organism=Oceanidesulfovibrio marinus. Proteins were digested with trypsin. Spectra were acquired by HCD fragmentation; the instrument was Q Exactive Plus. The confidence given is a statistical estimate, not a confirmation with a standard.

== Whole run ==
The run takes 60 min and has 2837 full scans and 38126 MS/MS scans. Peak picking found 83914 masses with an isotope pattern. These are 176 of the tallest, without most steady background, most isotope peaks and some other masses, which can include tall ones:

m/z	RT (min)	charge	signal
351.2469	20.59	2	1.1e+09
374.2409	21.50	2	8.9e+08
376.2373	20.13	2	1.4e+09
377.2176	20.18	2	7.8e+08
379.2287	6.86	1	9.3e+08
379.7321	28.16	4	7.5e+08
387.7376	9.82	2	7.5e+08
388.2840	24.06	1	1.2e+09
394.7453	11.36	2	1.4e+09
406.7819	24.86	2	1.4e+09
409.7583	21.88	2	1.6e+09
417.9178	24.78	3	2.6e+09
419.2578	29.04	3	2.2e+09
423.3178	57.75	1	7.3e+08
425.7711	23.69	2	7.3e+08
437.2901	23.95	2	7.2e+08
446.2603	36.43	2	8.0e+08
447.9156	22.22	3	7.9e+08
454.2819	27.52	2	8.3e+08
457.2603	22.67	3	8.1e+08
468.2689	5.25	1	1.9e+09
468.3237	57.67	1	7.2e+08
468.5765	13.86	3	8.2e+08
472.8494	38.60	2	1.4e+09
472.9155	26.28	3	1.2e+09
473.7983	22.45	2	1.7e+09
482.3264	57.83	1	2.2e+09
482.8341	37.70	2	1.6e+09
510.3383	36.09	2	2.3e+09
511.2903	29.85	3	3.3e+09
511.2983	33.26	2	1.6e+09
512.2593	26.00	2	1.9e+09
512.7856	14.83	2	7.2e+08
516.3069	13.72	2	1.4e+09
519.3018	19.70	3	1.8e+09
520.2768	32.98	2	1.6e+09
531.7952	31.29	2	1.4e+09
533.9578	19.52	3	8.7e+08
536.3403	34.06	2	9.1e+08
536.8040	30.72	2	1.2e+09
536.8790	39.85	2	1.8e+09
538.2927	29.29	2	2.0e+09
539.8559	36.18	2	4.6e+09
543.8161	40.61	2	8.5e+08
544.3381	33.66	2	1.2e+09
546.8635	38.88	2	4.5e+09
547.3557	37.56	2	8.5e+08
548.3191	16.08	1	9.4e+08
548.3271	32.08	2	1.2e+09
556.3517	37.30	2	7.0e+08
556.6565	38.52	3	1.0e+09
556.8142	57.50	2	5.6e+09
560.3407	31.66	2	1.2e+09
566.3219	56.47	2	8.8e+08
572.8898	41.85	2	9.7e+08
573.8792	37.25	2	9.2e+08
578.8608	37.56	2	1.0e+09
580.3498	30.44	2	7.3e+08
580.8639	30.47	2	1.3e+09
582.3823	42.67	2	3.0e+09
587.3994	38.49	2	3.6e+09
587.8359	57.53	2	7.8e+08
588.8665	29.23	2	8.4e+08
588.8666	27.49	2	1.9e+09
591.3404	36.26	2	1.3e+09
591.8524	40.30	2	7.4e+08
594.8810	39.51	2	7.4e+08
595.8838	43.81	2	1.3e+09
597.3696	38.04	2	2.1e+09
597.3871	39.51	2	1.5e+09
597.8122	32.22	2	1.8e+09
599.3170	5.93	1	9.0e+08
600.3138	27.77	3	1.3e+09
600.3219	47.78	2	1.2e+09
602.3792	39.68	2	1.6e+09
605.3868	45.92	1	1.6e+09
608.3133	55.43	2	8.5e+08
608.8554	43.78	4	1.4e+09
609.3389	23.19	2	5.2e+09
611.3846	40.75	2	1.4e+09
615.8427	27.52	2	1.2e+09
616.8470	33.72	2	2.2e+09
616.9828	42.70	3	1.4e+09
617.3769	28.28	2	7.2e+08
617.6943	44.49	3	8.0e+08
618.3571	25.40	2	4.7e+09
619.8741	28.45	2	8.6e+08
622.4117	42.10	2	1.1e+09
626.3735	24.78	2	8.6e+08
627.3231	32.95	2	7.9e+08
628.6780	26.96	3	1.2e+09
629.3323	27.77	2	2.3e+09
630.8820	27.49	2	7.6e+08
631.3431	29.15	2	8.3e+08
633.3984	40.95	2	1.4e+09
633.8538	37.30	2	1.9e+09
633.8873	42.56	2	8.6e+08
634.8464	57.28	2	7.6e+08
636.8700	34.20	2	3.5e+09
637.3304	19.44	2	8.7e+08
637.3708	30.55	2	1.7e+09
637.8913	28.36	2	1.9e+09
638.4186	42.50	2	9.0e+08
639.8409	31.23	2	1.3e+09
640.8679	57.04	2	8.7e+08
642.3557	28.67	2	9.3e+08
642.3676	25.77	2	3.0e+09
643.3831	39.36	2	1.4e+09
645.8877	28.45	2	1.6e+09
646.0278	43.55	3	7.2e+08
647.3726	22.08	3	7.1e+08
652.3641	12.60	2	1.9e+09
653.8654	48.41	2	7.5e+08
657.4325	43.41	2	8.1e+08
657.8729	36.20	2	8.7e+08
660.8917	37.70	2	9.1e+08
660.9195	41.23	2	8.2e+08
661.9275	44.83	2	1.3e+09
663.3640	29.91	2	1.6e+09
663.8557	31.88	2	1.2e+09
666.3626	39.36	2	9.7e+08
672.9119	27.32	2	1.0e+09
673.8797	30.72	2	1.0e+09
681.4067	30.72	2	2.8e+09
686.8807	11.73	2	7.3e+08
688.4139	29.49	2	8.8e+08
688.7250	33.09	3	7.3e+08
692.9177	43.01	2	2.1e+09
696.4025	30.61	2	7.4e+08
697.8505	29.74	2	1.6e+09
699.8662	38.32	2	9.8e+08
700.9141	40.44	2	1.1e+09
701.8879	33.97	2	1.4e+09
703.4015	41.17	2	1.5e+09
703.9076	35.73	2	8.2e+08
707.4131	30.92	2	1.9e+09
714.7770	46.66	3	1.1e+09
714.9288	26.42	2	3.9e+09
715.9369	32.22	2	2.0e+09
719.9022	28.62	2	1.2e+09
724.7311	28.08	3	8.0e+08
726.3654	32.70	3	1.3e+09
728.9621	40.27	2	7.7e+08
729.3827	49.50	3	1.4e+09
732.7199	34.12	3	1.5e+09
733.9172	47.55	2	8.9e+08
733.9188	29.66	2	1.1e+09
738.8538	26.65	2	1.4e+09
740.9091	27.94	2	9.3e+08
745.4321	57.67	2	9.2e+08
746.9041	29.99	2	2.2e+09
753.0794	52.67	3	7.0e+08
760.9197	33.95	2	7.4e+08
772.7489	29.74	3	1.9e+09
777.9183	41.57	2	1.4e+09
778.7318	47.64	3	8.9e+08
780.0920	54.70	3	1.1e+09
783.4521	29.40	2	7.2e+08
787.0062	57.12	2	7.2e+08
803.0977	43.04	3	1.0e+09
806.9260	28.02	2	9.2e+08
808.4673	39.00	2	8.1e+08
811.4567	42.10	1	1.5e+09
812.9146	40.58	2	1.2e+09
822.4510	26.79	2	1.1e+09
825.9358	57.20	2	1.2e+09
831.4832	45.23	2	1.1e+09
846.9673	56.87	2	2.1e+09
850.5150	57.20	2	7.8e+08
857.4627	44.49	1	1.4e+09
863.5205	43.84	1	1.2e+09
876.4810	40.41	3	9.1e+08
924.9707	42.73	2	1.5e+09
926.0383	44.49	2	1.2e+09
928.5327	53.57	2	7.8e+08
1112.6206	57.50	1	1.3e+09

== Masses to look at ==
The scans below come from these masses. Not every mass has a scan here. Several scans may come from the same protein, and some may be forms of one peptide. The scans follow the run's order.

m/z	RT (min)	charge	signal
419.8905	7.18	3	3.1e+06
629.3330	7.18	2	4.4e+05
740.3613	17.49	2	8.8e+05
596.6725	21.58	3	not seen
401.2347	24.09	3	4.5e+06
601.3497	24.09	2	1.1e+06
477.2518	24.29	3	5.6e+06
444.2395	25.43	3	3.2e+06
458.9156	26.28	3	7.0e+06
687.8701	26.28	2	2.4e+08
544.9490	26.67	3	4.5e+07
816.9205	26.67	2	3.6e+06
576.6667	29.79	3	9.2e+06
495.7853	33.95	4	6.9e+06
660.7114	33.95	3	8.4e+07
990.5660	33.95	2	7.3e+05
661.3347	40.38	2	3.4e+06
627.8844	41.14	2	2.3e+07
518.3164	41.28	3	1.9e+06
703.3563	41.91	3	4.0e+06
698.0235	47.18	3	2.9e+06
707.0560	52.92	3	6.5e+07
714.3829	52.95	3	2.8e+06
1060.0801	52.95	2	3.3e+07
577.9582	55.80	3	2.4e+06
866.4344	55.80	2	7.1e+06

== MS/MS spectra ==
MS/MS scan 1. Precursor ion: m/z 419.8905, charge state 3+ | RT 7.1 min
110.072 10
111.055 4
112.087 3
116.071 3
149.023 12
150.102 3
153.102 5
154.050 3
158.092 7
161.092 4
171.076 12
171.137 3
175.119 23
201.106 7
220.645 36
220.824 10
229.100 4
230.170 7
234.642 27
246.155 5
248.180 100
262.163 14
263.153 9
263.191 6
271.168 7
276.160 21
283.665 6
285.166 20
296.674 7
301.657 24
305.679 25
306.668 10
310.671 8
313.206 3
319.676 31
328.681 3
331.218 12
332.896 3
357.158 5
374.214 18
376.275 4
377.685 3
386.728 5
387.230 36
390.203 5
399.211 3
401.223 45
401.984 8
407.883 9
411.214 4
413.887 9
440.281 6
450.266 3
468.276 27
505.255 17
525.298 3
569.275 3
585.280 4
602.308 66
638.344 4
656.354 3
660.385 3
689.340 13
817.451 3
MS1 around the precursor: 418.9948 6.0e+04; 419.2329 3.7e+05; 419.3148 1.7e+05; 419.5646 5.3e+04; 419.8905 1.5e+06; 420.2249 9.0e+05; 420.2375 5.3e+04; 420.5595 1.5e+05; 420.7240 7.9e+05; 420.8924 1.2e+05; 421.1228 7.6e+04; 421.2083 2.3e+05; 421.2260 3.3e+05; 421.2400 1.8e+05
Peak assignments:
| m/z | ion |
|---|---|
| 175.119 | y1+ |
| 246.155 | y2+ |
| 374.214 | y3+ |
| 505.255 | y4+ |
| 602.308 | y5+ |
| 301.657 | y5++ |
| 689.340 | y6+ |
| 331.218 | b1+ |
| 468.276 | b2+ |
| 234.642 | b2++ |
| 285.166 | b3++ |
| 656.354 | b4+ |
| 328.681 | b4++ |
| 158.092 | y1-NH3+ |
| 585.280 | y5-NH3+ |
| 450.266 | b2-H2O+ |
| 276.160 | b3-H2O++ |
| 638.344 | b4-H2O+ |
| 319.676 | b4-H2O++ |
| 440.281 | a2+ |
| 413.887 | parent-H2O+++ |
| 201.106 | PM-CO internal |
| 229.100 | PM internal |
| 357.158 | PMQ internal |
| 110.072 | imm. H |
| 112.087 | imm. R-NH3 |
| 230.170 | tag ion |
Proposed sequence: [TMT6plex]-THTSPMQAR, very high, 99%

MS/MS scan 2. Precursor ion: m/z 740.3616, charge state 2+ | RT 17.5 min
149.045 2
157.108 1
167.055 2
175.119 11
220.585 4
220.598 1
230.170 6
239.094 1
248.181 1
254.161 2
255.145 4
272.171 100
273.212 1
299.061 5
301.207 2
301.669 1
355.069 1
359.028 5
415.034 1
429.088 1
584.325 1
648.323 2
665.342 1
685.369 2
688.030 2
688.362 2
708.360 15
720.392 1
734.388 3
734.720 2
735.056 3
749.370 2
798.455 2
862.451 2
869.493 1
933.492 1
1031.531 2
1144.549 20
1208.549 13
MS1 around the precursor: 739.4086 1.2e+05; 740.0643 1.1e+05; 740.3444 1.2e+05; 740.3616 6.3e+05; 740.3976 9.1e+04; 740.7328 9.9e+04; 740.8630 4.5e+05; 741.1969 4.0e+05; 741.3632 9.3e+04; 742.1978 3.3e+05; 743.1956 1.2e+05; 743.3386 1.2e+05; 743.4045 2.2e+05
Peak assignments:
| m/z | ion |
|---|---|
| 175.119 | y1+ |
| 272.171 | y2+ |
| 301.207 | b1+ |
| 648.323 | b4+ |
| 749.370 | b5+ |
| 862.451 | b6+ |
| 933.492 | b7+ |
| 1208.549 | b9+ |
| 157.108 | y1-H2O+ |
| 254.161 | y2-H2O+ |
| 255.145 | y2-NH3+ |
| 584.325 | b4-CH4SO+ |
| 685.369 | b5-CH4SO+ |
| 798.455 | b6-CH4SO+ |
| 869.493 | b7-CH4SO+ |
| 1144.549 | b9-CH4SO+ |
| 273.212 | a1+ |
| 708.360 | parent-CH4SO++ |
| 230.170 | tag ion |
Proposed sequence: [TMT6plex]-AM[Oxidation]AETLAC[Carbamidomethyl]DPR, very high, 99%

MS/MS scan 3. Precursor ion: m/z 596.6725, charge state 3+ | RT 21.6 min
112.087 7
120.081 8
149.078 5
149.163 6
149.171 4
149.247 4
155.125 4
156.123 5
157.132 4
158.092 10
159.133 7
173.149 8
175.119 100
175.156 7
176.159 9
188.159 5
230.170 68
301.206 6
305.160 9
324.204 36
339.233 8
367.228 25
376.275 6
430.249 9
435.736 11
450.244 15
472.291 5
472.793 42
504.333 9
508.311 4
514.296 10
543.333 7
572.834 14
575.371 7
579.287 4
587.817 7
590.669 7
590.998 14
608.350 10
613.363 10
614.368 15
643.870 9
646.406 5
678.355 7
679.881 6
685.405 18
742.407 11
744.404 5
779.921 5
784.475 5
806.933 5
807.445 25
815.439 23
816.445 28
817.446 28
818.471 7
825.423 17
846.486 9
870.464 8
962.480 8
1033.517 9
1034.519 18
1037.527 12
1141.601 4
Peak assignments:
| m/z | ion |
|---|---|
| 175.119 | y1+ |
| 324.204 | y3++ |
| 587.817 | y8++ |
| 679.881 | y10++ |
| 744.404 | y11++ |
| 301.206 | b1+ |
| 430.249 | b2+ |
| 543.333 | b3+ |
| 614.368 | b4+ |
| 685.405 | b5+ |
| 784.475 | b6+ |
| 1141.601 | b9+ |
| 807.445 | b11++ |
| 158.092 | y1-NH3+ |
| 590.669 | parent-H2O+++ |
| 590.998 | parent-NH3+++ |
| 112.087 | imm. R-NH3 |
| 230.170 | tag ion |
Proposed sequence: [TMT6plex]-AELAAVNQDK[TMT6plex]DR, very high, 99%
Further peaks fit a co-eluting peptide: [TMT6plex]-EK[TMT6plex]IDAEAAGAK[TMT6plex], 3+, precursor 597.36. Ions: y1+ 376.275, y3+ 504.333, y4+ 575.371, y5+ 646.406, y7+ 846.486

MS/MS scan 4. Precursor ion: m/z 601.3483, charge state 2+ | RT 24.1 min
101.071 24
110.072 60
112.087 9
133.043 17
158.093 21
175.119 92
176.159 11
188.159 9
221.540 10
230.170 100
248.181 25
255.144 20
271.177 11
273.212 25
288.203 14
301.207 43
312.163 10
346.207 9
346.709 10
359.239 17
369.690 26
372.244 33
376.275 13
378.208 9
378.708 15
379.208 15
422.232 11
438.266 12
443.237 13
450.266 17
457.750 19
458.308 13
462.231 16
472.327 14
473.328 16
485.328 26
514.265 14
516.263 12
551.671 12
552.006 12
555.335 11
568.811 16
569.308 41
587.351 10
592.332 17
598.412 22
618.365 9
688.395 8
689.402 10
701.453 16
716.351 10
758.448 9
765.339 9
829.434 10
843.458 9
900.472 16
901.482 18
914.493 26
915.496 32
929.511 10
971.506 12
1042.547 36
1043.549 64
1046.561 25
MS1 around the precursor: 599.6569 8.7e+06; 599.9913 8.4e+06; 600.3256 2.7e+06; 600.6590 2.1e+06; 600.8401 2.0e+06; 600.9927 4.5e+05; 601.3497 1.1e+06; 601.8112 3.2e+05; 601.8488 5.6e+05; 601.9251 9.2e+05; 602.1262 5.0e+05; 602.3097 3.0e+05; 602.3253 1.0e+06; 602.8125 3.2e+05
Peak assignments:
| m/z | ion |
|---|---|
| 175.119 | y1+ |
| 443.237 | y4+ |
| 716.351 | y6+ |
| 829.434 | y7+ |
| 900.472 | y8+ |
| 301.207 | b1+ |
| 372.244 | b2+ |
| 485.328 | b3+ |
| 598.412 | b4+ |
| 758.448 | b5+ |
| 929.511 | b7+ |
| 158.093 | y1-NH3+ |
| 255.144 | y2-NH3+ |
| 312.163 | y3-NH3+ |
| 273.212 | a1+ |
| 592.332 | parent-NH3++ |
| 112.087 | imm. R-NH3 |
| 133.043 | imm. C(cam) |
| 230.170 | tag ion |
| 901.482 | y8+ iso1 |
Proposed sequence: [TMT6plex]-AAILC[Carbamidomethyl]NGPR as its M+1 isotope, high, 90%

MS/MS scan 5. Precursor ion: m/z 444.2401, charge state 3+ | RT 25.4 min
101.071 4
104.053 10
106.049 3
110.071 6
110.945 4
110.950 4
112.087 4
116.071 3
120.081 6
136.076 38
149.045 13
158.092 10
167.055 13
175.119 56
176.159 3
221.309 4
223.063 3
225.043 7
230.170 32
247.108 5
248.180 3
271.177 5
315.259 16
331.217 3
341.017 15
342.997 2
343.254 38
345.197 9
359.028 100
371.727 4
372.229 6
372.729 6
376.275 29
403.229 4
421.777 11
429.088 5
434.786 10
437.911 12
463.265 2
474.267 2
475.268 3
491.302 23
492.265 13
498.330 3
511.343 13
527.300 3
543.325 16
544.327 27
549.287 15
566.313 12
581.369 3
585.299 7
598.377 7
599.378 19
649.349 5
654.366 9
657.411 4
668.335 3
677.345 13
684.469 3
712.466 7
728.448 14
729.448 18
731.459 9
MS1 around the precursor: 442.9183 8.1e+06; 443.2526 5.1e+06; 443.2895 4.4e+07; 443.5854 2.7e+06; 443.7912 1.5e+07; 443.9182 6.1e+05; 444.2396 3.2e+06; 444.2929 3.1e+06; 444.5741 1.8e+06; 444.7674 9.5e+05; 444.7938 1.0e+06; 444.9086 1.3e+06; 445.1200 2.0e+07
Peak assignments:
| m/z | ion |
|---|---|
| 376.275 | y1+ |
| 491.302 | y2+ |
| 654.366 | y3+ |
| 345.197 | b1+ |
| 492.265 | b2+ |
| 549.287 | b3+ |
| 677.345 | b4+ |
| 649.349 | a4+ |
| 101.071 | imm. Q |
| 120.081 | imm. F |
| 136.076 | imm. Y |
| 230.170 | tag ion |
Proposed sequence: [TMT6plex]-DFGQYDK[TMT6plex], very high, 99%

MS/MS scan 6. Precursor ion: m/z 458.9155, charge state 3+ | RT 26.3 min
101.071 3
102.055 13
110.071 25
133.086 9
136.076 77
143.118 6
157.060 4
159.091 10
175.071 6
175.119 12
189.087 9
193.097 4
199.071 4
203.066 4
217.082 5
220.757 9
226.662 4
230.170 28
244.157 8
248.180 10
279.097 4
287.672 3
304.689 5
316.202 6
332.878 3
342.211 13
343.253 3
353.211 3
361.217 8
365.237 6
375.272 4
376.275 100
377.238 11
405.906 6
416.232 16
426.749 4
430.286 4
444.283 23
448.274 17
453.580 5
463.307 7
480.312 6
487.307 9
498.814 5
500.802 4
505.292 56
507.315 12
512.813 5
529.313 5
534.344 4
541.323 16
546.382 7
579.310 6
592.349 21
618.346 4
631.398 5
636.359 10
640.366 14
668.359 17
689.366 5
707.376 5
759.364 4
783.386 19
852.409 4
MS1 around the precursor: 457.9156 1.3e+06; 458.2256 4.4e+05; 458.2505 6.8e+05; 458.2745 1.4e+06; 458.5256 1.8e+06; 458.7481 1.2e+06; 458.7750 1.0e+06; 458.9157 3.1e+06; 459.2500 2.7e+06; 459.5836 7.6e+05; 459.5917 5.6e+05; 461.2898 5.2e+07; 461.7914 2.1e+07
Peak assignments:
| m/z | ion |
|---|---|
| 376.275 | y1+ |
| 592.349 | y3+ |
| 707.376 | y4+ |
| 377.238 | b1+ |
| 448.274 | b2+ |
| 505.292 | b3+ |
| 668.359 | b4+ |
| 783.386 | b5+ |
| 487.307 | y2-H2O+ |
| 244.157 | y2-H2O++ |
| 287.672 | y3-H2O++ |
| 689.366 | y4-H2O+ |
| 852.409 | b6-H2O+ |
| 640.366 | a4+ |
| 175.071 | DS-CO internal |
| 189.087 | SE-CO internal |
| 199.071 | SE-H2O internal |
| 203.066 | DS internal |
| 217.082 | SE internal |
| 279.097 | YD internal |
| 102.055 | imm. E |
| 136.076 | imm. Y |
| 230.170 | tag ion |
Proposed sequence: [TMT6plex]-FAGYDSEK[TMT6plex], very high, 99%

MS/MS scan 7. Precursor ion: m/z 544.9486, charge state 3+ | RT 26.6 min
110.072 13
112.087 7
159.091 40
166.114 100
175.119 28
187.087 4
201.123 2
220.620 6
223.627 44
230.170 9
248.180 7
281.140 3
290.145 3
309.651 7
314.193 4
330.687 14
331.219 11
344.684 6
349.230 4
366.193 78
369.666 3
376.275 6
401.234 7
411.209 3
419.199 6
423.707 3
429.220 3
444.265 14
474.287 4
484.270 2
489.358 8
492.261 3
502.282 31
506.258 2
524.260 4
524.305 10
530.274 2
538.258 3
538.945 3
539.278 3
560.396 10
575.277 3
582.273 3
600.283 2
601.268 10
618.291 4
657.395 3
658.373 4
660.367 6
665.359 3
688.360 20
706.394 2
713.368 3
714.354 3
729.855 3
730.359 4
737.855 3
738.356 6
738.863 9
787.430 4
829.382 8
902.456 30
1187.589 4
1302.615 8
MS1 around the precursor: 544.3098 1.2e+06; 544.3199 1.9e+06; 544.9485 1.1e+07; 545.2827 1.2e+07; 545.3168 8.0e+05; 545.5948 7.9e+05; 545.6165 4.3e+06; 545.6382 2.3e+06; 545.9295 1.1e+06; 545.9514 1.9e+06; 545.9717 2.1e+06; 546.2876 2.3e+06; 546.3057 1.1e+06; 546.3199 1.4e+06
Peak assignments:
| m/z | ion |
|---|---|
| 175.119 | y1+ |
| 331.219 | y2+ |
| 166.114 | y2++ |
| 223.627 | y3++ |
| 281.140 | y4++ |
| 618.291 | y5+ |
| 309.651 | y5++ |
| 366.193 | y6++ |
| 423.707 | y7++ |
| 401.234 | b2+ |
| 502.282 | b3+ |
| 688.360 | b4+ |
| 787.430 | b5+ |
| 902.456 | b6+ |
| 1187.589 | b9+ |
| 1302.615 | b10+ |
| 729.855 | b11++ |
| 314.193 | y2-NH3+ |
| 429.220 | y3-NH3+ |
| 600.283 | y5-H2O+ |
| 601.268 | y5-NH3+ |
| 713.368 | y6-H2O+ |
| 714.354 | y6-NH3+ |
| 829.382 | y7-NH3+ |
| 484.270 | b3-H2O+ |
| 474.287 | a3+ |
| 660.367 | a4+ |
| 538.945 | parent-H2O+++ |
| 112.087 | imm. R-NH3 |
| 159.091 | imm. W |
| 230.170 | tag ion |
| 539.278 | parent-H2O+++ iso1 |
| 730.359 | b11++ iso1 |
Proposed sequence: [TMT6plex]-GNTWVDLGDDRR, very high, 99%

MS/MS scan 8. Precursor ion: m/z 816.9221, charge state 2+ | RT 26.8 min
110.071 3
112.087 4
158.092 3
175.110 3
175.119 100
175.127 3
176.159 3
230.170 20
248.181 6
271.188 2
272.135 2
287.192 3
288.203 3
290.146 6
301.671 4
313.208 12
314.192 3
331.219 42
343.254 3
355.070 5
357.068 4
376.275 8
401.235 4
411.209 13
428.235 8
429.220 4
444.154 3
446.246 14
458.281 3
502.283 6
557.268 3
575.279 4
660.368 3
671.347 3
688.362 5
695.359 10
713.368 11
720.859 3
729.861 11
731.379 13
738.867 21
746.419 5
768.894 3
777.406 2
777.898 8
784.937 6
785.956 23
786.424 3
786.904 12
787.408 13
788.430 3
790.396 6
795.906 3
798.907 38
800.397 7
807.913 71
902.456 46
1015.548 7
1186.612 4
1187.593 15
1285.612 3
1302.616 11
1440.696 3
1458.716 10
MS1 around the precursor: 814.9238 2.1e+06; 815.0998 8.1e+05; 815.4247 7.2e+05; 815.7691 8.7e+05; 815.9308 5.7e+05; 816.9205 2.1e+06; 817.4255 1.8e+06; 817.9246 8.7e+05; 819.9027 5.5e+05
Same neutral mass as scan 7, at another charge and at about the same time. The peaks in common include scan 7's b3+, b4+, b6+, b9+, b10+, b11++, y1+ and y2+.
Peak assignments:
| m/z | ion |
|---|---|
| 175.119 | y1+ |
| 331.219 | y2+ |
| 446.246 | y3+ |
| 731.379 | y6+ |
| 287.192 | b1+ |
| 401.235 | b2+ |
| 502.283 | b3+ |
| 688.362 | b4+ |
| 902.456 | b6+ |
| 1015.548 | b7+ |
| 1187.593 | b9+ |
| 1302.616 | b10+ |
| 1458.716 | b11+ |
| 729.861 | b11++ |
| 158.092 | y1-NH3+ |
| 313.208 | y2-H2O+ |
| 314.192 | y2-NH3+ |
| 428.235 | y3-H2O+ |
| 429.220 | y3-NH3+ |
| 713.368 | y6-H2O+ |
| 1440.696 | b11-H2O+ |
| 720.859 | b11-H2O++ |
| 660.368 | a4+ |
| 807.913 | parent-H2O++ |
| 272.135 | DR internal |
| 112.087 | imm. R-NH3 |
| 230.170 | tag ion |
Proposed sequence: [TMT6plex]-GNTWVDLGDDRR, very high, 99%

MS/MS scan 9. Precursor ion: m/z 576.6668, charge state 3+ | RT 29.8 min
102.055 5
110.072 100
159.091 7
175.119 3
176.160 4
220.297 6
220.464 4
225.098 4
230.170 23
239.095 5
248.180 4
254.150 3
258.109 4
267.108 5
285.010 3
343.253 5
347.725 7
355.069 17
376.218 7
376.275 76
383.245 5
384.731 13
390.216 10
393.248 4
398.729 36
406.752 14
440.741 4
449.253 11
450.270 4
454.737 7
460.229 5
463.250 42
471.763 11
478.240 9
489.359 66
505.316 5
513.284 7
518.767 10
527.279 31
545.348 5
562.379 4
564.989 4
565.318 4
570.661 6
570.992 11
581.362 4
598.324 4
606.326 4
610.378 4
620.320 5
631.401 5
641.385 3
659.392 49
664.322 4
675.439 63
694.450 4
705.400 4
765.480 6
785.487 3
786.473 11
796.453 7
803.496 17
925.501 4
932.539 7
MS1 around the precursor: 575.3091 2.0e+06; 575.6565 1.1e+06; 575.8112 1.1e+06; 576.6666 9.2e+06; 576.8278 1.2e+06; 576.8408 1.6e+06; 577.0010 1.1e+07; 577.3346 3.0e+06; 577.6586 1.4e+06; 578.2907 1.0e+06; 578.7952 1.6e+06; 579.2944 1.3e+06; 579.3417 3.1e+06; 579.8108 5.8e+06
Peak assignments:
| m/z | ion |
|---|---|
| 376.275 | y1+ |
| 489.359 | y2+ |
| 675.439 | y3+ |
| 803.496 | y4+ |
| 932.539 | y5+ |
| 343.253 | b1+ |
| 545.348 | b3+ |
| 659.392 | b4+ |
| 796.453 | b5+ |
| 398.729 | b5++ |
| 925.501 | b6+ |
| 463.250 | b6++ |
| 527.279 | b7++ |
| 620.320 | b8++ |
| 785.487 | y4-H2O+ |
| 786.473 | y4-NH3+ |
| 641.385 | b4-H2O+ |
| 390.216 | b5-NH3++ |
| 454.737 | b6-NH3++ |
| 518.767 | b7-NH3++ |
| 631.401 | a4+ |
| 570.661 | parent-H2O+++ |
| 570.992 | parent-NH3+++ |
| 258.109 | EQ internal |
| 267.108 | HE internal |
| 102.055 | imm. E |
| 110.072 | imm. H |
| 159.091 | imm. W |
| 230.170 | tag ion |
Proposed sequence: [TMT6plex]-ITTNHEQWLK[TMT6plex], very high, 99%

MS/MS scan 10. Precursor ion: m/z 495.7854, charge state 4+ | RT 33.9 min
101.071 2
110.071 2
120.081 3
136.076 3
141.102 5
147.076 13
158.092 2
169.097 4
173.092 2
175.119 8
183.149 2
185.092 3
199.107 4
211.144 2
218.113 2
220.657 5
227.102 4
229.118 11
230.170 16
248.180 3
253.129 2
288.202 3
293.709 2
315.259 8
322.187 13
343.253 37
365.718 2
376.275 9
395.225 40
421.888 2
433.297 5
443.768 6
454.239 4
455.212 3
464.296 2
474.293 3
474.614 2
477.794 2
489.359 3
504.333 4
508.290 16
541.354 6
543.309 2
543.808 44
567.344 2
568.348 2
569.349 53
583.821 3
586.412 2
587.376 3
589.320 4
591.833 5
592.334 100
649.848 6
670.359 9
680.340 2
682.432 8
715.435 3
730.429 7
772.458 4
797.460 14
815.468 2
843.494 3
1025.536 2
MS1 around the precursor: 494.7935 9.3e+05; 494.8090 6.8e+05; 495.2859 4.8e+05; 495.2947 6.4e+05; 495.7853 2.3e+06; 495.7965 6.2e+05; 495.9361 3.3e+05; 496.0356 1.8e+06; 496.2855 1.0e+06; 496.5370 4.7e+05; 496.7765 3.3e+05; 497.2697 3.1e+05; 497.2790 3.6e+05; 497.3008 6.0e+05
Peak assignments:
| m/z | ion |
|---|---|
| 376.275 | y1+ |
| 433.297 | y2+ |
| 504.333 | y3+ |
| 730.429 | y5+ |
| 365.718 | y5++ |
| 443.768 | y6++ |
| 508.290 | y7++ |
| 543.808 | y8++ |
| 592.334 | y9++ |
| 395.225 | y9+++ |
| 649.848 | y10++ |
| 343.253 | b1+ |
| 569.349 | b3+ |
| 682.432 | b4+ |
| 797.460 | b5+ |
| 583.821 | y9-NH3++ |
| 315.259 | a1+ |
| 541.354 | a3+ |
| 141.102 | PA-CO internal |
| 169.097 | PA internal |
| 199.107 | PE-CO internal |
| 227.102 | PE internal |
| 229.118 | LD internal |
| 454.239 | PAER internal |
| 455.212 | PELD internal |
| 680.340 | PAERPE internal |
| 230.170 | tag ion |
Proposed sequence: [TMT6plex]-LPELDPAERPEAGK[TMT6plex], very high, 99%

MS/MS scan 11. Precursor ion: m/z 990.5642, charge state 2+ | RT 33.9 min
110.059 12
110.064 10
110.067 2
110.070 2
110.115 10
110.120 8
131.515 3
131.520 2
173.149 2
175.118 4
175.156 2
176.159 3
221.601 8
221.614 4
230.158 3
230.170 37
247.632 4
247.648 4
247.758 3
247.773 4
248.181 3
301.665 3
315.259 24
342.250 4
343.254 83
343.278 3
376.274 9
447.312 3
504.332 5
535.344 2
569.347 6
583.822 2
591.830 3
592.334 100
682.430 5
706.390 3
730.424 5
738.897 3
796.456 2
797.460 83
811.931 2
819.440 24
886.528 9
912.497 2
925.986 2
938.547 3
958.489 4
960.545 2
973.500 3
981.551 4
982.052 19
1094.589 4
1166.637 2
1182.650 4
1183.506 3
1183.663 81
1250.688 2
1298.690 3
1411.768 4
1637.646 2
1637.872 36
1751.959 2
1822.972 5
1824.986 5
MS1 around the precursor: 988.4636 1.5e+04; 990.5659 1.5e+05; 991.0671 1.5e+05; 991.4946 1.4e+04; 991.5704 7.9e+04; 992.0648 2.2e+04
Same neutral mass as scan 10, in a different charge state and at about the same time. The peaks in common include that scan's b1+, b3+, b4+, b5+, y1+, y3+, y5+ and y9++.
Peak assignments:
| m/z | ion |
|---|---|
| 376.274 | y1+ |
| 504.332 | y3+ |
| 730.424 | y5+ |
| 886.528 | y6+ |
| 1183.663 | y9+ |
| 592.334 | y9++ |
| 1298.690 | y10+ |
| 1411.768 | y11+ |
| 706.390 | y11++ |
| 1637.872 | y13+ |
| 819.440 | y13++ |
| 343.254 | b1+ |
| 569.347 | b3+ |
| 682.430 | b4+ |
| 797.460 | b5+ |
| 1094.589 | b8+ |
| 1250.688 | b9+ |
| 738.897 | b11++ |
| 1166.637 | y9-NH3+ |
| 583.822 | y9-NH3++ |
| 315.259 | a1+ |
| 981.551 | parent-H2O++ |
| 982.052 | parent-NH3++ |
| 230.170 | tag ion |
Proposed sequence: [TMT6plex]-LPELDPAERPEAGK[TMT6plex], very high, 98%

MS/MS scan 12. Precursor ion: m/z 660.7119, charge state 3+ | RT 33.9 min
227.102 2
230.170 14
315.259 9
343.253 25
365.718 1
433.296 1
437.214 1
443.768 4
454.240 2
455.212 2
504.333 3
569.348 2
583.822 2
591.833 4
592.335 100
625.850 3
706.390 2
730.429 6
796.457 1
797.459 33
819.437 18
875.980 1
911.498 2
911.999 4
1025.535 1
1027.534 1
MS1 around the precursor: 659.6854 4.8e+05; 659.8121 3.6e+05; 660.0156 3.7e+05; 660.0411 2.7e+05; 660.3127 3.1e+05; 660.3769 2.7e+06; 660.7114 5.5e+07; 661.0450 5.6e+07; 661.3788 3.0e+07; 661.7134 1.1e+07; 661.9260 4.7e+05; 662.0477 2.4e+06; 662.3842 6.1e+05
The same neutral mass as scan 11, in a different charge state and at about the same time. Shared peaks include scan 11's b1+, b3+, b5+, y3+, y5+, y9++, y11++ and y13++.
Peak assignments:
| m/z | ion |
|---|---|
| 433.296 | y2+ |
| 504.333 | y3+ |
| 730.429 | y5+ |
| 365.718 | y5++ |
| 443.768 | y6++ |
| 592.335 | y9++ |
| 706.390 | y11++ |
| 819.437 | y13++ |
| 343.253 | b1+ |
| 569.348 | b3+ |
| 797.459 | b5+ |
| 625.850 | b9++ |
| 583.822 | y9-NH3++ |
| 315.259 | a1+ |
| 227.102 | PE internal |
| 454.240 | PAER internal |
| 455.212 | PELD internal |
| 230.170 | tag ion |
Proposed sequence: [TMT6plex]-LPELDPAERPEAGK[TMT6plex], very high, 99%

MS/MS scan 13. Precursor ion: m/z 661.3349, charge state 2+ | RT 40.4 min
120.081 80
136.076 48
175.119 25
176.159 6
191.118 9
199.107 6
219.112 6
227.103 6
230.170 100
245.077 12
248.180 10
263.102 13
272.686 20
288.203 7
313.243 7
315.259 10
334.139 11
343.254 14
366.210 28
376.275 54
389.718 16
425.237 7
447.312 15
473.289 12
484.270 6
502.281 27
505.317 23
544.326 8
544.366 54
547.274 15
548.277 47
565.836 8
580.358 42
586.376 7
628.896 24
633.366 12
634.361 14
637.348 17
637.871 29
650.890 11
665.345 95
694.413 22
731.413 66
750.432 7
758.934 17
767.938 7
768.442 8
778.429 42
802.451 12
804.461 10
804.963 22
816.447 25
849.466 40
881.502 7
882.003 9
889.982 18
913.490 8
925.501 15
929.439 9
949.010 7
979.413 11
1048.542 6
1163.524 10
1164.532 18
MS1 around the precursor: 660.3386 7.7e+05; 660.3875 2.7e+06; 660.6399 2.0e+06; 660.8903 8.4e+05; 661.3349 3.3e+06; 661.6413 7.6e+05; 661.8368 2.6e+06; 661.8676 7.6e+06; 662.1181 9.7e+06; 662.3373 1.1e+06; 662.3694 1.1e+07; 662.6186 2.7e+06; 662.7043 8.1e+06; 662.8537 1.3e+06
Peak assignments: nothing assigned
Proposed sequence: none found

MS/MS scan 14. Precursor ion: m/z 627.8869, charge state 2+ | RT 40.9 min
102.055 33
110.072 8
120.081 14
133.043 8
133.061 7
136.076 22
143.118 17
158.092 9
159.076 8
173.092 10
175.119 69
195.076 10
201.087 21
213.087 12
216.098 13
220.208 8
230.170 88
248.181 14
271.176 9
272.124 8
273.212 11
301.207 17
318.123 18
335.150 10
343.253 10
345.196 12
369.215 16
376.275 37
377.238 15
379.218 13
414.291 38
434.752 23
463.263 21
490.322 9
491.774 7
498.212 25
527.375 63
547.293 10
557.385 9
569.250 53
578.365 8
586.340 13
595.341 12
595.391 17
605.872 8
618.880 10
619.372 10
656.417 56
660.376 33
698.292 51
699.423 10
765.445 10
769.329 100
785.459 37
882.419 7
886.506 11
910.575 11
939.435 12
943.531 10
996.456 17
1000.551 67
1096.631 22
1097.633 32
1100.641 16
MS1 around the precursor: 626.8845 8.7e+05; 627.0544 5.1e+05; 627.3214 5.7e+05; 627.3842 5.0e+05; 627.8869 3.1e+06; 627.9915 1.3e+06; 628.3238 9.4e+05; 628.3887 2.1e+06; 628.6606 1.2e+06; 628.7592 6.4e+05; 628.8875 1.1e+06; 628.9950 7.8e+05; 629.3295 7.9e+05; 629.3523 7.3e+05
Peak assignments:
| m/z | ion |
|---|---|
| 175.119 | y1+ |
| 595.391 | y5+ |
| 910.575 | y8+ |
| 345.196 | b1+ |
| 547.293 | b3+ |
| 660.376 | b4+ |
| 158.092 | y1-NH3+ |
| 271.176 | y2-NH3+ |
| 578.365 | y5-NH3+ |
| 618.880 | parent-H2O++ |
| 619.372 | parent-NH3++ |
| 230.170 | tag ion |
Proposed sequence: [TMT6plex]-DTTLPPILR, high, 90%
Further peaks fit a co-eluting peptide: [TMT6plex]-ALLEETGGIAEAYC[Carbamidomethyl]R, 3+, precursor 627.99. Ions: y2+ 335.150, b2+ 414.291, y3+ 498.212, b3+ 527.375, y4+ 569.250, b4+ 656.417, y5+ 698.292, y6+ 769.329, b5+ 785.459, y7+ 882.419, b6+ 886.506, y8+ 939.435, b7+ 943.531, y9+ 996.456, b8+ 1000.551

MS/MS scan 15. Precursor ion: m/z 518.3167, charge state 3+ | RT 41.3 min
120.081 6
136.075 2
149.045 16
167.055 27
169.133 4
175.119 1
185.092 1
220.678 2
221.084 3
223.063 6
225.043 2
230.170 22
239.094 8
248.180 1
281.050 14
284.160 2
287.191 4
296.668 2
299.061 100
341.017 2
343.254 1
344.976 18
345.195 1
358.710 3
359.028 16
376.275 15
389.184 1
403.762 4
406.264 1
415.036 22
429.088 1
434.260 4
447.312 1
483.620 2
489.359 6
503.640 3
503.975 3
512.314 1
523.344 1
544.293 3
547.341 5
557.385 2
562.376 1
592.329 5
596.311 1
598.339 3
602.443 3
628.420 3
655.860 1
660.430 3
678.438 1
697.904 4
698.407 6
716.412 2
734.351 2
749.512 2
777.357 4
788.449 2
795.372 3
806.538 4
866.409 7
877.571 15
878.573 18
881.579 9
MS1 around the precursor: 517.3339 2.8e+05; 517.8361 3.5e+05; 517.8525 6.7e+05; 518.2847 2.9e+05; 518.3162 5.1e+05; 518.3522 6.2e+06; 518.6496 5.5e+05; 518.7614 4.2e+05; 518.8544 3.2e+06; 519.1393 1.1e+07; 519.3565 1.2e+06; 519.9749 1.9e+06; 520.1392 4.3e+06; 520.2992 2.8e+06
Peak assignments: nothing assigned
Proposed sequence: unknown

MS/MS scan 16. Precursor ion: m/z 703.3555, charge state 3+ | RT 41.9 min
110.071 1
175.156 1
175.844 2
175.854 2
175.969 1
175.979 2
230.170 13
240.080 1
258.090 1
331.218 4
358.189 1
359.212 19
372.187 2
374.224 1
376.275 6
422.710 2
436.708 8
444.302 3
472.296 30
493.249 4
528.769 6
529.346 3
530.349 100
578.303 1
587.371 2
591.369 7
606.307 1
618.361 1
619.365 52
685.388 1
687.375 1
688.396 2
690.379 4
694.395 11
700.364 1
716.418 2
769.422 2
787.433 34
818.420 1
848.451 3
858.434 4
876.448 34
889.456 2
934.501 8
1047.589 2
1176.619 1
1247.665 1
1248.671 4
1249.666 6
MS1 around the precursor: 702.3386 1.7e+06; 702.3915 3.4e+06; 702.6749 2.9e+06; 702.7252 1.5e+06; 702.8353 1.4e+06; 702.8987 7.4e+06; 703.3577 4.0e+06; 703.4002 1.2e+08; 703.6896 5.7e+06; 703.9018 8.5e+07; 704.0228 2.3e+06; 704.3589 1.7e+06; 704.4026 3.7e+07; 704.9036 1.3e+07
Peak assignments:
| m/z | ion |
|---|---|
| 606.307 | b3+ |
| 372.187 | b4++ |
| 436.708 | b5++ |
| 493.249 | b6++ |
| 528.769 | b7++ |
| 578.303 | b8++ |
| 818.420 | y8-CH4SO+ |
| 889.456 | y9-CH4SO+ |
| 110.071 | imm. H |
| 230.170 | tag ion |
Proposed sequence: [TMT6plex]-FDNHELAVAM[Oxidation]GASLMTR, low, 60%; else [TMT6plex]-FDNHELAVAMGASLM[Oxidation]TR, very low, 30%
Same sequence; the site is what is uncertain.

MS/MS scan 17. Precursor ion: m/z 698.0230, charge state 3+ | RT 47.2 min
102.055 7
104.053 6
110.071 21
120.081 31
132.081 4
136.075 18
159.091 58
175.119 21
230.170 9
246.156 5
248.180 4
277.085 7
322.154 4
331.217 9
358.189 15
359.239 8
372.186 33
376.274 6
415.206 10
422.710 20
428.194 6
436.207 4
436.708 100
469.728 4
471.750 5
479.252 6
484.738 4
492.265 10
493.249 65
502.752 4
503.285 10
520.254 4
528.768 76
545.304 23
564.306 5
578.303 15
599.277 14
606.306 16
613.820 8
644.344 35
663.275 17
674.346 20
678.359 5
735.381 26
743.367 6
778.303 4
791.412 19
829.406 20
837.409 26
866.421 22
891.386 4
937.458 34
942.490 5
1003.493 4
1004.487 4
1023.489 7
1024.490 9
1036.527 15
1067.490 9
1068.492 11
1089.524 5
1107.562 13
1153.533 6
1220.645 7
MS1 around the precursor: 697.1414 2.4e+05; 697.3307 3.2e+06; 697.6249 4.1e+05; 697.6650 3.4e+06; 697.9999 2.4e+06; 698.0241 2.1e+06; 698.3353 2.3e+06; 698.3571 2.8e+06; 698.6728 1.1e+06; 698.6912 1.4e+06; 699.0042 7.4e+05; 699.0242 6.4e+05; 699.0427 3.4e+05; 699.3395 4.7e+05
Peak assignments:
| m/z | ion |
|---|---|
| 175.119 | y1+ |
| 678.359 | y6+ |
| 735.381 | y7+ |
| 866.421 | y8+ |
| 937.458 | y9+ |
| 1036.527 | y10+ |
| 1107.562 | y11+ |
| 1220.645 | y12+ |
| 492.265 | b2+ |
| 606.306 | b3+ |
| 743.367 | b4+ |
| 372.186 | b4++ |
| 436.708 | b5++ |
| 493.249 | b6++ |
| 528.768 | b7++ |
| 578.303 | b8++ |
| 613.820 | b9++ |
| 428.194 | b5-NH3++ |
| 484.738 | b6-NH3++ |
| 520.254 | b7-NH3++ |
| 102.055 | imm. E |
| 104.053 | imm. M |
| 110.071 | imm. H |
| 120.081 | imm. F |
| 230.170 | tag ion |
Proposed sequence: [TMT6plex]-FDNHELAVAMGASLMTR, very high, 99%
Further peaks fit a co-eluting peptide: [TMT6plex]-TPTDFM[Oxidation]EWYEGELAR, 3+, precursor 697.33. Ions: y2+ 246.156, y3+ 359.239, y5+ 545.304, b4+ 644.344, y6+ 674.346, b5+ 791.412, y7+ 837.409, y8+ 1023.489, b7+ 1067.490

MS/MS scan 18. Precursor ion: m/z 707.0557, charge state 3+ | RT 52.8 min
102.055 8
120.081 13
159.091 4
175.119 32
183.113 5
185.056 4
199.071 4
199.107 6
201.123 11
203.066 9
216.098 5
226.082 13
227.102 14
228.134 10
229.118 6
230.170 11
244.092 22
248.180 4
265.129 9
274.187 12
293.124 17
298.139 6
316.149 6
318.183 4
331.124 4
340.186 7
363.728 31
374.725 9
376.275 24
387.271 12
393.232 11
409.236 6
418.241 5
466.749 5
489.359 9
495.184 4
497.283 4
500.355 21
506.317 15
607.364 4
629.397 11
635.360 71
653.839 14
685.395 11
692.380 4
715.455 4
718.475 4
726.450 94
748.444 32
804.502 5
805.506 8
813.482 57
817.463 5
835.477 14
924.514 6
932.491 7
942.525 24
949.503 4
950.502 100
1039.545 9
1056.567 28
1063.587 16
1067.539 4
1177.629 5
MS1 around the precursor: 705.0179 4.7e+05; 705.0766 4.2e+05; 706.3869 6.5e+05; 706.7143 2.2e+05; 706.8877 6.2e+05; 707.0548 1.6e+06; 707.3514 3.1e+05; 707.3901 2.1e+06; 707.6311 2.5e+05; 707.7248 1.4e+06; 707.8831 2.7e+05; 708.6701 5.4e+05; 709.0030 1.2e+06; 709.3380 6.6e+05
Peak assignments:
| m/z | ion |
|---|---|
| 175.119 | y1+ |
| 274.187 | y2+ |
| 387.271 | y3+ |
| 500.355 | y4+ |
| 629.397 | y5+ |
| 726.450 | y6+ |
| 363.728 | y6++ |
| 813.482 | y7+ |
| 942.525 | y8+ |
| 1056.567 | y9+ |
| 393.232 | b1+ |
| 506.317 | b2+ |
| 635.360 | b3+ |
| 748.444 | b4+ |
| 835.477 | b5+ |
| 950.502 | b6+ |
| 1063.587 | b7+ |
| 1177.629 | b8+ |
| 924.514 | y8-H2O+ |
| 1039.545 | y9-NH3+ |
| 817.463 | b5-H2O+ |
| 932.491 | b6-H2O+ |
| 607.364 | a3+ |
| 183.113 | LS-H2O internal |
| 185.056 | SD-H2O internal |
| 199.107 | PE-CO internal |
| 201.123 | LS internal |
| 203.066 | SD internal |
| 216.098 | NE-CO internal |
| 226.082 | NE-H2O internal |
| 227.102 | PE internal |
| 228.134 | LN internal |
| 229.118 | DL internal |
| 244.092 | NE internal |
| 298.139 | LSD-H2O internal |
| 316.149 | LSD internal |
| 331.124 | NES internal |
| 340.186 | PEL internal |
| 102.055 | imm. E |
| 230.170 | tag ion |
Proposed sequence: [TMT6plex]-YLELSDLNESPELLVR, very high, 99%

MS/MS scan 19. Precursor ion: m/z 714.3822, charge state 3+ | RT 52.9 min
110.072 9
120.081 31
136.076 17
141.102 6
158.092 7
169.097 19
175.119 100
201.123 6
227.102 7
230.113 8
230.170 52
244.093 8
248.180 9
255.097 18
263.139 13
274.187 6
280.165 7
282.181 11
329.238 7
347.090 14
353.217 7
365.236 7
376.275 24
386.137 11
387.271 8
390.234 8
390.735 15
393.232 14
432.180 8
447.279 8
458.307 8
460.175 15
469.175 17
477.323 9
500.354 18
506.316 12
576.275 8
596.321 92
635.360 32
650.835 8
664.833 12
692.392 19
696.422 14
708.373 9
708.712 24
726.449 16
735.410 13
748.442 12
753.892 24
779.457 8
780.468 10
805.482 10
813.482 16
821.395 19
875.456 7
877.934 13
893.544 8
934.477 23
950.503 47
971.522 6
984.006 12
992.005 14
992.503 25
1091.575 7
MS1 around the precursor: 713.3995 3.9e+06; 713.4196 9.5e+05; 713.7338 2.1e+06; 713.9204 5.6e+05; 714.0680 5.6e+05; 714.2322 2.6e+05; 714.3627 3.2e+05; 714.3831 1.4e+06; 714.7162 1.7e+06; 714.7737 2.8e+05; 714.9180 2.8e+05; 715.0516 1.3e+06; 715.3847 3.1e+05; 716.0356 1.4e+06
Peak assignments: nothing assigned
Proposed sequence: no reliable match

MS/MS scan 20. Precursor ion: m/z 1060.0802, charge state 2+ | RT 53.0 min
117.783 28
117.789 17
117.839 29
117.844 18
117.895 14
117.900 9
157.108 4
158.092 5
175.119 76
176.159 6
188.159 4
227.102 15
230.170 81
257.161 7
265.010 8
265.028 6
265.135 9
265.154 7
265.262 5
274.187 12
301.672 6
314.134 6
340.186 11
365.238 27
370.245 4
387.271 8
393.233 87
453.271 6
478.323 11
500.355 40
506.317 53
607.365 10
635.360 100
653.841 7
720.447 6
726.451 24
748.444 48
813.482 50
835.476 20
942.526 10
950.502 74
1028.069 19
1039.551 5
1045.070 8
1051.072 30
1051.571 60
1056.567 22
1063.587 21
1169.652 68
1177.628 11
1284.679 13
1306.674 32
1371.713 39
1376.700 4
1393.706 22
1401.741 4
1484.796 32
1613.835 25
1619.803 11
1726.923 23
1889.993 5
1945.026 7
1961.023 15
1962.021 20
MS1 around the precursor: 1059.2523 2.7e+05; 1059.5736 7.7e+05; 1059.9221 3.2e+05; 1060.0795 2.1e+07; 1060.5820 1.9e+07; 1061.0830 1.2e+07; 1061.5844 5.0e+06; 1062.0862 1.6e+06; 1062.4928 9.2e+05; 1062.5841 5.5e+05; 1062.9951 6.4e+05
The same neutral mass as scan 18, in a different charge state and at about the same time. Recurring here: scan 18's y1+, y2+, y3+, y4+, y6+, y7+, y8+ and y9+.
Peak assignments:
| m/z | ion |
|---|---|
| 175.119 | y1+ |
| 274.187 | y2+ |
| 387.271 | y3+ |
| 500.355 | y4+ |
| 726.451 | y6+ |
| 813.482 | y7+ |
| 942.526 | y8+ |
| 1056.567 | y9+ |
| 1169.652 | y10+ |
| 1284.679 | y11+ |
| 1371.713 | y12+ |
| 1484.796 | y13+ |
| 1613.835 | y14+ |
| 1726.923 | y15+ |
| 393.233 | b1+ |
| 506.317 | b2+ |
| 635.360 | b3+ |
| 748.444 | b4+ |
| 835.476 | b5+ |
| 950.502 | b6+ |
| 1063.587 | b7+ |
| 1177.628 | b8+ |
| 1306.674 | b9+ |
| 1393.706 | b10+ |
| 1619.803 | b12+ |
| 1945.026 | b15+ |
| 157.108 | y1-H2O+ |
| 158.092 | y1-NH3+ |
| 257.161 | y2-NH3+ |
| 370.245 | y3-NH3+ |
| 1039.551 | y9-NH3+ |
| 365.238 | a1+ |
| 478.323 | a2+ |
| 607.365 | a3+ |
| 720.447 | a4+ |
| 1051.072 | parent-H2O++ |
| 1051.571 | parent-NH3++ |
| 227.102 | PE internal |
| 314.134 | ESP internal |
| 340.186 | PEL internal |
| 453.271 | PELL internal |
| 230.170 | tag ion |
Proposed sequence: [TMT6plex]-YLELSDLNESPELLVR, very high, 99%

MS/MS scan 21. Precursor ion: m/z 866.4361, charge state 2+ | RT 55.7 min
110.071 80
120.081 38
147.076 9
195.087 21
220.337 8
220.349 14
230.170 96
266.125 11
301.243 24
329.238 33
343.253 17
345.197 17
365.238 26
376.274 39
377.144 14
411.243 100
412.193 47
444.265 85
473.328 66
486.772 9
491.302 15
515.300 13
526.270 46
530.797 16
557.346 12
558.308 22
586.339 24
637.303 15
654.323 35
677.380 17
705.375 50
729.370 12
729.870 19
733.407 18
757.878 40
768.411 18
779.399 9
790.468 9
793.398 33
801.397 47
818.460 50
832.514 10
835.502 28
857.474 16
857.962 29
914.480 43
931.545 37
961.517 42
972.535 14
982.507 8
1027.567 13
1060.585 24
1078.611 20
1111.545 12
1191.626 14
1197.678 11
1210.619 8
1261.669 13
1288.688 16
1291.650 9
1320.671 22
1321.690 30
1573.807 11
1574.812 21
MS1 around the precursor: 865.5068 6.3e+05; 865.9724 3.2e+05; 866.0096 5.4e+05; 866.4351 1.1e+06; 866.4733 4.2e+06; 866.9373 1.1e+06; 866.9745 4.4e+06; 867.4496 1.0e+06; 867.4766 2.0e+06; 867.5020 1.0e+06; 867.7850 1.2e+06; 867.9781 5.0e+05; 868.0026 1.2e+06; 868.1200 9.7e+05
Peak assignments:
| m/z | ion |
|---|---|
| 147.076 | y1+ |
| 412.193 | y4+ |
| 345.197 | b1+ |
| 444.265 | b2+ |
| 515.300 | b3+ |
| 586.339 | b4+ |
| 733.407 | b5+ |
| 961.517 | b7+ |
| 1060.585 | b8+ |
| 1191.626 | b9+ |
| 1320.671 | b10+ |
| 729.370 | b11++ |
| 757.878 | b12++ |
| 793.398 | b13++ |
| 266.125 | HGA internal |
| 110.071 | imm. H |
| 120.081 | imm. F |
| 230.170 | tag ion |
| 729.870 | b11++ iso1 |
Proposed sequence: [TMT6plex]-DVAAFLDVMEHGAQ, very high, 99%

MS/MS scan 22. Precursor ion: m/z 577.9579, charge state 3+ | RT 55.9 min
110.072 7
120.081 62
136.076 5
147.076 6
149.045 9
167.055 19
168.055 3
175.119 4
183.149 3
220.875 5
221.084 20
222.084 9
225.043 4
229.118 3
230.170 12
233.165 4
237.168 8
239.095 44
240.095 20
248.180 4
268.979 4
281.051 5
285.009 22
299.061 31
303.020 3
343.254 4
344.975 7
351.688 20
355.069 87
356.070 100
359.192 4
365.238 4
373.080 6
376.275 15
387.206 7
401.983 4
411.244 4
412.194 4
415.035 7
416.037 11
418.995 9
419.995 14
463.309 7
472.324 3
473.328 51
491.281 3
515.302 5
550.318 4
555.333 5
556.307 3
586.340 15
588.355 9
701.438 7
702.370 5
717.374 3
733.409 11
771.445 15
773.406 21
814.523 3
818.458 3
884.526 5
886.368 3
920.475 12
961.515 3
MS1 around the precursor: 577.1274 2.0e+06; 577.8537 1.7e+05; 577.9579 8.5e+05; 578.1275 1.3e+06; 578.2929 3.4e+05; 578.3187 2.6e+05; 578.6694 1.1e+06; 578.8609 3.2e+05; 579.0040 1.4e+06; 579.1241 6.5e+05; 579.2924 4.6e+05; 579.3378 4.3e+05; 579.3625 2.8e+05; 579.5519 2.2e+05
The same neutral mass as scan 21, in a different charge state and at about the same time. Shared peaks include scan 21's b3+, b4+, b5+, b7+, y1+ and y4+.
Peak assignments:
| m/z | ion |
|---|---|
| 147.076 | y1+ |
| 412.194 | y4+ |
| 886.368 | y8+ |
| 515.302 | b3+ |
| 586.340 | b4+ |
| 733.409 | b5+ |
| 961.515 | b7+ |
| 110.072 | imm. H |
| 120.081 | imm. F |
| 230.170 | tag ion |
Proposed sequence: [TMT6plex]-DVAAFLDVMEHGAQ, low, 50%

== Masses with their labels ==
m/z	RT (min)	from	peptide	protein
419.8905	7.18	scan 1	[TMT6plex]-THTSPMQAR	pheS
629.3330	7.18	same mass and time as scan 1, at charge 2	[TMT6plex]-THTSPMQAR	pheS
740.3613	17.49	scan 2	[TMT6plex]-AM[Oxidation]AETLAC[Carbamidomethyl]DPR	Phosphoenolpyruvate carboxykinase (ATP) (A0ABX6NCW6)
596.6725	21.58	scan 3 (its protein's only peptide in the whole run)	[TMT6plex]-AELAAVNQDK[TMT6plex]DR	M23ase beta-sheet core domain-containing protein (A0ABX6NE69) (rests on one peptide)
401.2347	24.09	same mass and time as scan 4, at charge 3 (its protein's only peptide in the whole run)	[TMT6plex]-AAILC[Carbamidomethyl]NGPR as its M+1 isotope	prsR (rests on one peptide)
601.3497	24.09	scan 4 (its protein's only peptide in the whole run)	[TMT6plex]-AAILC[Carbamidomethyl]NGPR as its M+1 isotope	prsR (rests on one peptide)
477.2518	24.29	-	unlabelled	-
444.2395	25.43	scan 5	[TMT6plex]-DFGQYDK[TMT6plex]	Tetratricopeptide repeat protein (A0ABX6NB77)
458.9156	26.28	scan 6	[TMT6plex]-FAGYDSEK[TMT6plex]	pheS
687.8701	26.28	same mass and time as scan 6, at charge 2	[TMT6plex]-FAGYDSEK[TMT6plex]	pheS
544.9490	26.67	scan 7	[TMT6plex]-GNTWVDLGDDRR	Tetratricopeptide repeat protein (A0ABX6NB77)
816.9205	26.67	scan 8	[TMT6plex]-GNTWVDLGDDRR	Tetratricopeptide repeat protein (A0ABX6NB77)
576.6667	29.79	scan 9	[TMT6plex]-ITTNHEQWLK[TMT6plex]	Uncharacterized protein (A0A6P1ZNH0)
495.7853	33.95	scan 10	[TMT6plex]-LPELDPAERPEAGK[TMT6plex]	pheS
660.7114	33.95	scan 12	[TMT6plex]-LPELDPAERPEAGK[TMT6plex]	pheS
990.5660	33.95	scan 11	[TMT6plex]-LPELDPAERPEAGK[TMT6plex]	pheS
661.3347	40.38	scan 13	unlabelled	-
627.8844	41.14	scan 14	[TMT6plex]-DTTLPPILR	Phosphoenolpyruvate carboxykinase (ATP) (A0ABX6NCW6)
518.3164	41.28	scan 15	unlabelled	-
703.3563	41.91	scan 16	[TMT6plex]-FDNHELAVAM[Oxidation]GASLMTR (site uncertain)	Phosphoenolpyruvate carboxykinase (ATP) (A0ABX6NCW6)
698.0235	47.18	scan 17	[TMT6plex]-FDNHELAVAMGASLMTR	Phosphoenolpyruvate carboxykinase (ATP) (A0ABX6NCW6)
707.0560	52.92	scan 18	[TMT6plex]-YLELSDLNESPELLVR	Phosphoenolpyruvate carboxykinase (ATP) (A0ABX6NCW6)
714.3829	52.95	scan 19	unlabelled	-
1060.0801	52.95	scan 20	[TMT6plex]-YLELSDLNESPELLVR	Phosphoenolpyruvate carboxykinase (ATP) (A0ABX6NCW6)
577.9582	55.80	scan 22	[TMT6plex]-DVAAFLDVMEHGAQ (uncertain)	Phosphoenolpyruvate carboxykinase (ATP) (A0ABX6NCW6), if the peptide is right
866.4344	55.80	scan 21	[TMT6plex]-DVAAFLDVMEHGAQ	Phosphoenolpyruvate carboxykinase (ATP) (A0ABX6NCW6)

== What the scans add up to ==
- Scans 1, 6, 10, 11 and 12: 3 peptides of Phenylalanine--tRNA ligase alpha subunit (pheS, A0ABX6NIE3). These scans cover residues 51-64, 172-180 and 303-310 of its 348 residues.
- Scans 2, 14, 16, 17, 18, 20 and 21: 5 peptides of Phosphoenolpyruvate carboxykinase (ATP) (E8L03_05660, A0ABX6NCW6). These scans cover residues 22-32, 390-415, 447-460 and 552-567 of its 576 residues. Scan 22 may belong here too.
- Scans 5, 7 and 8: 2 peptides of Tetratricopeptide repeat protein (E8L03_02390, A0ABX6NB77). These scans cover residues 92-98 and 120-131 of its 186 residues.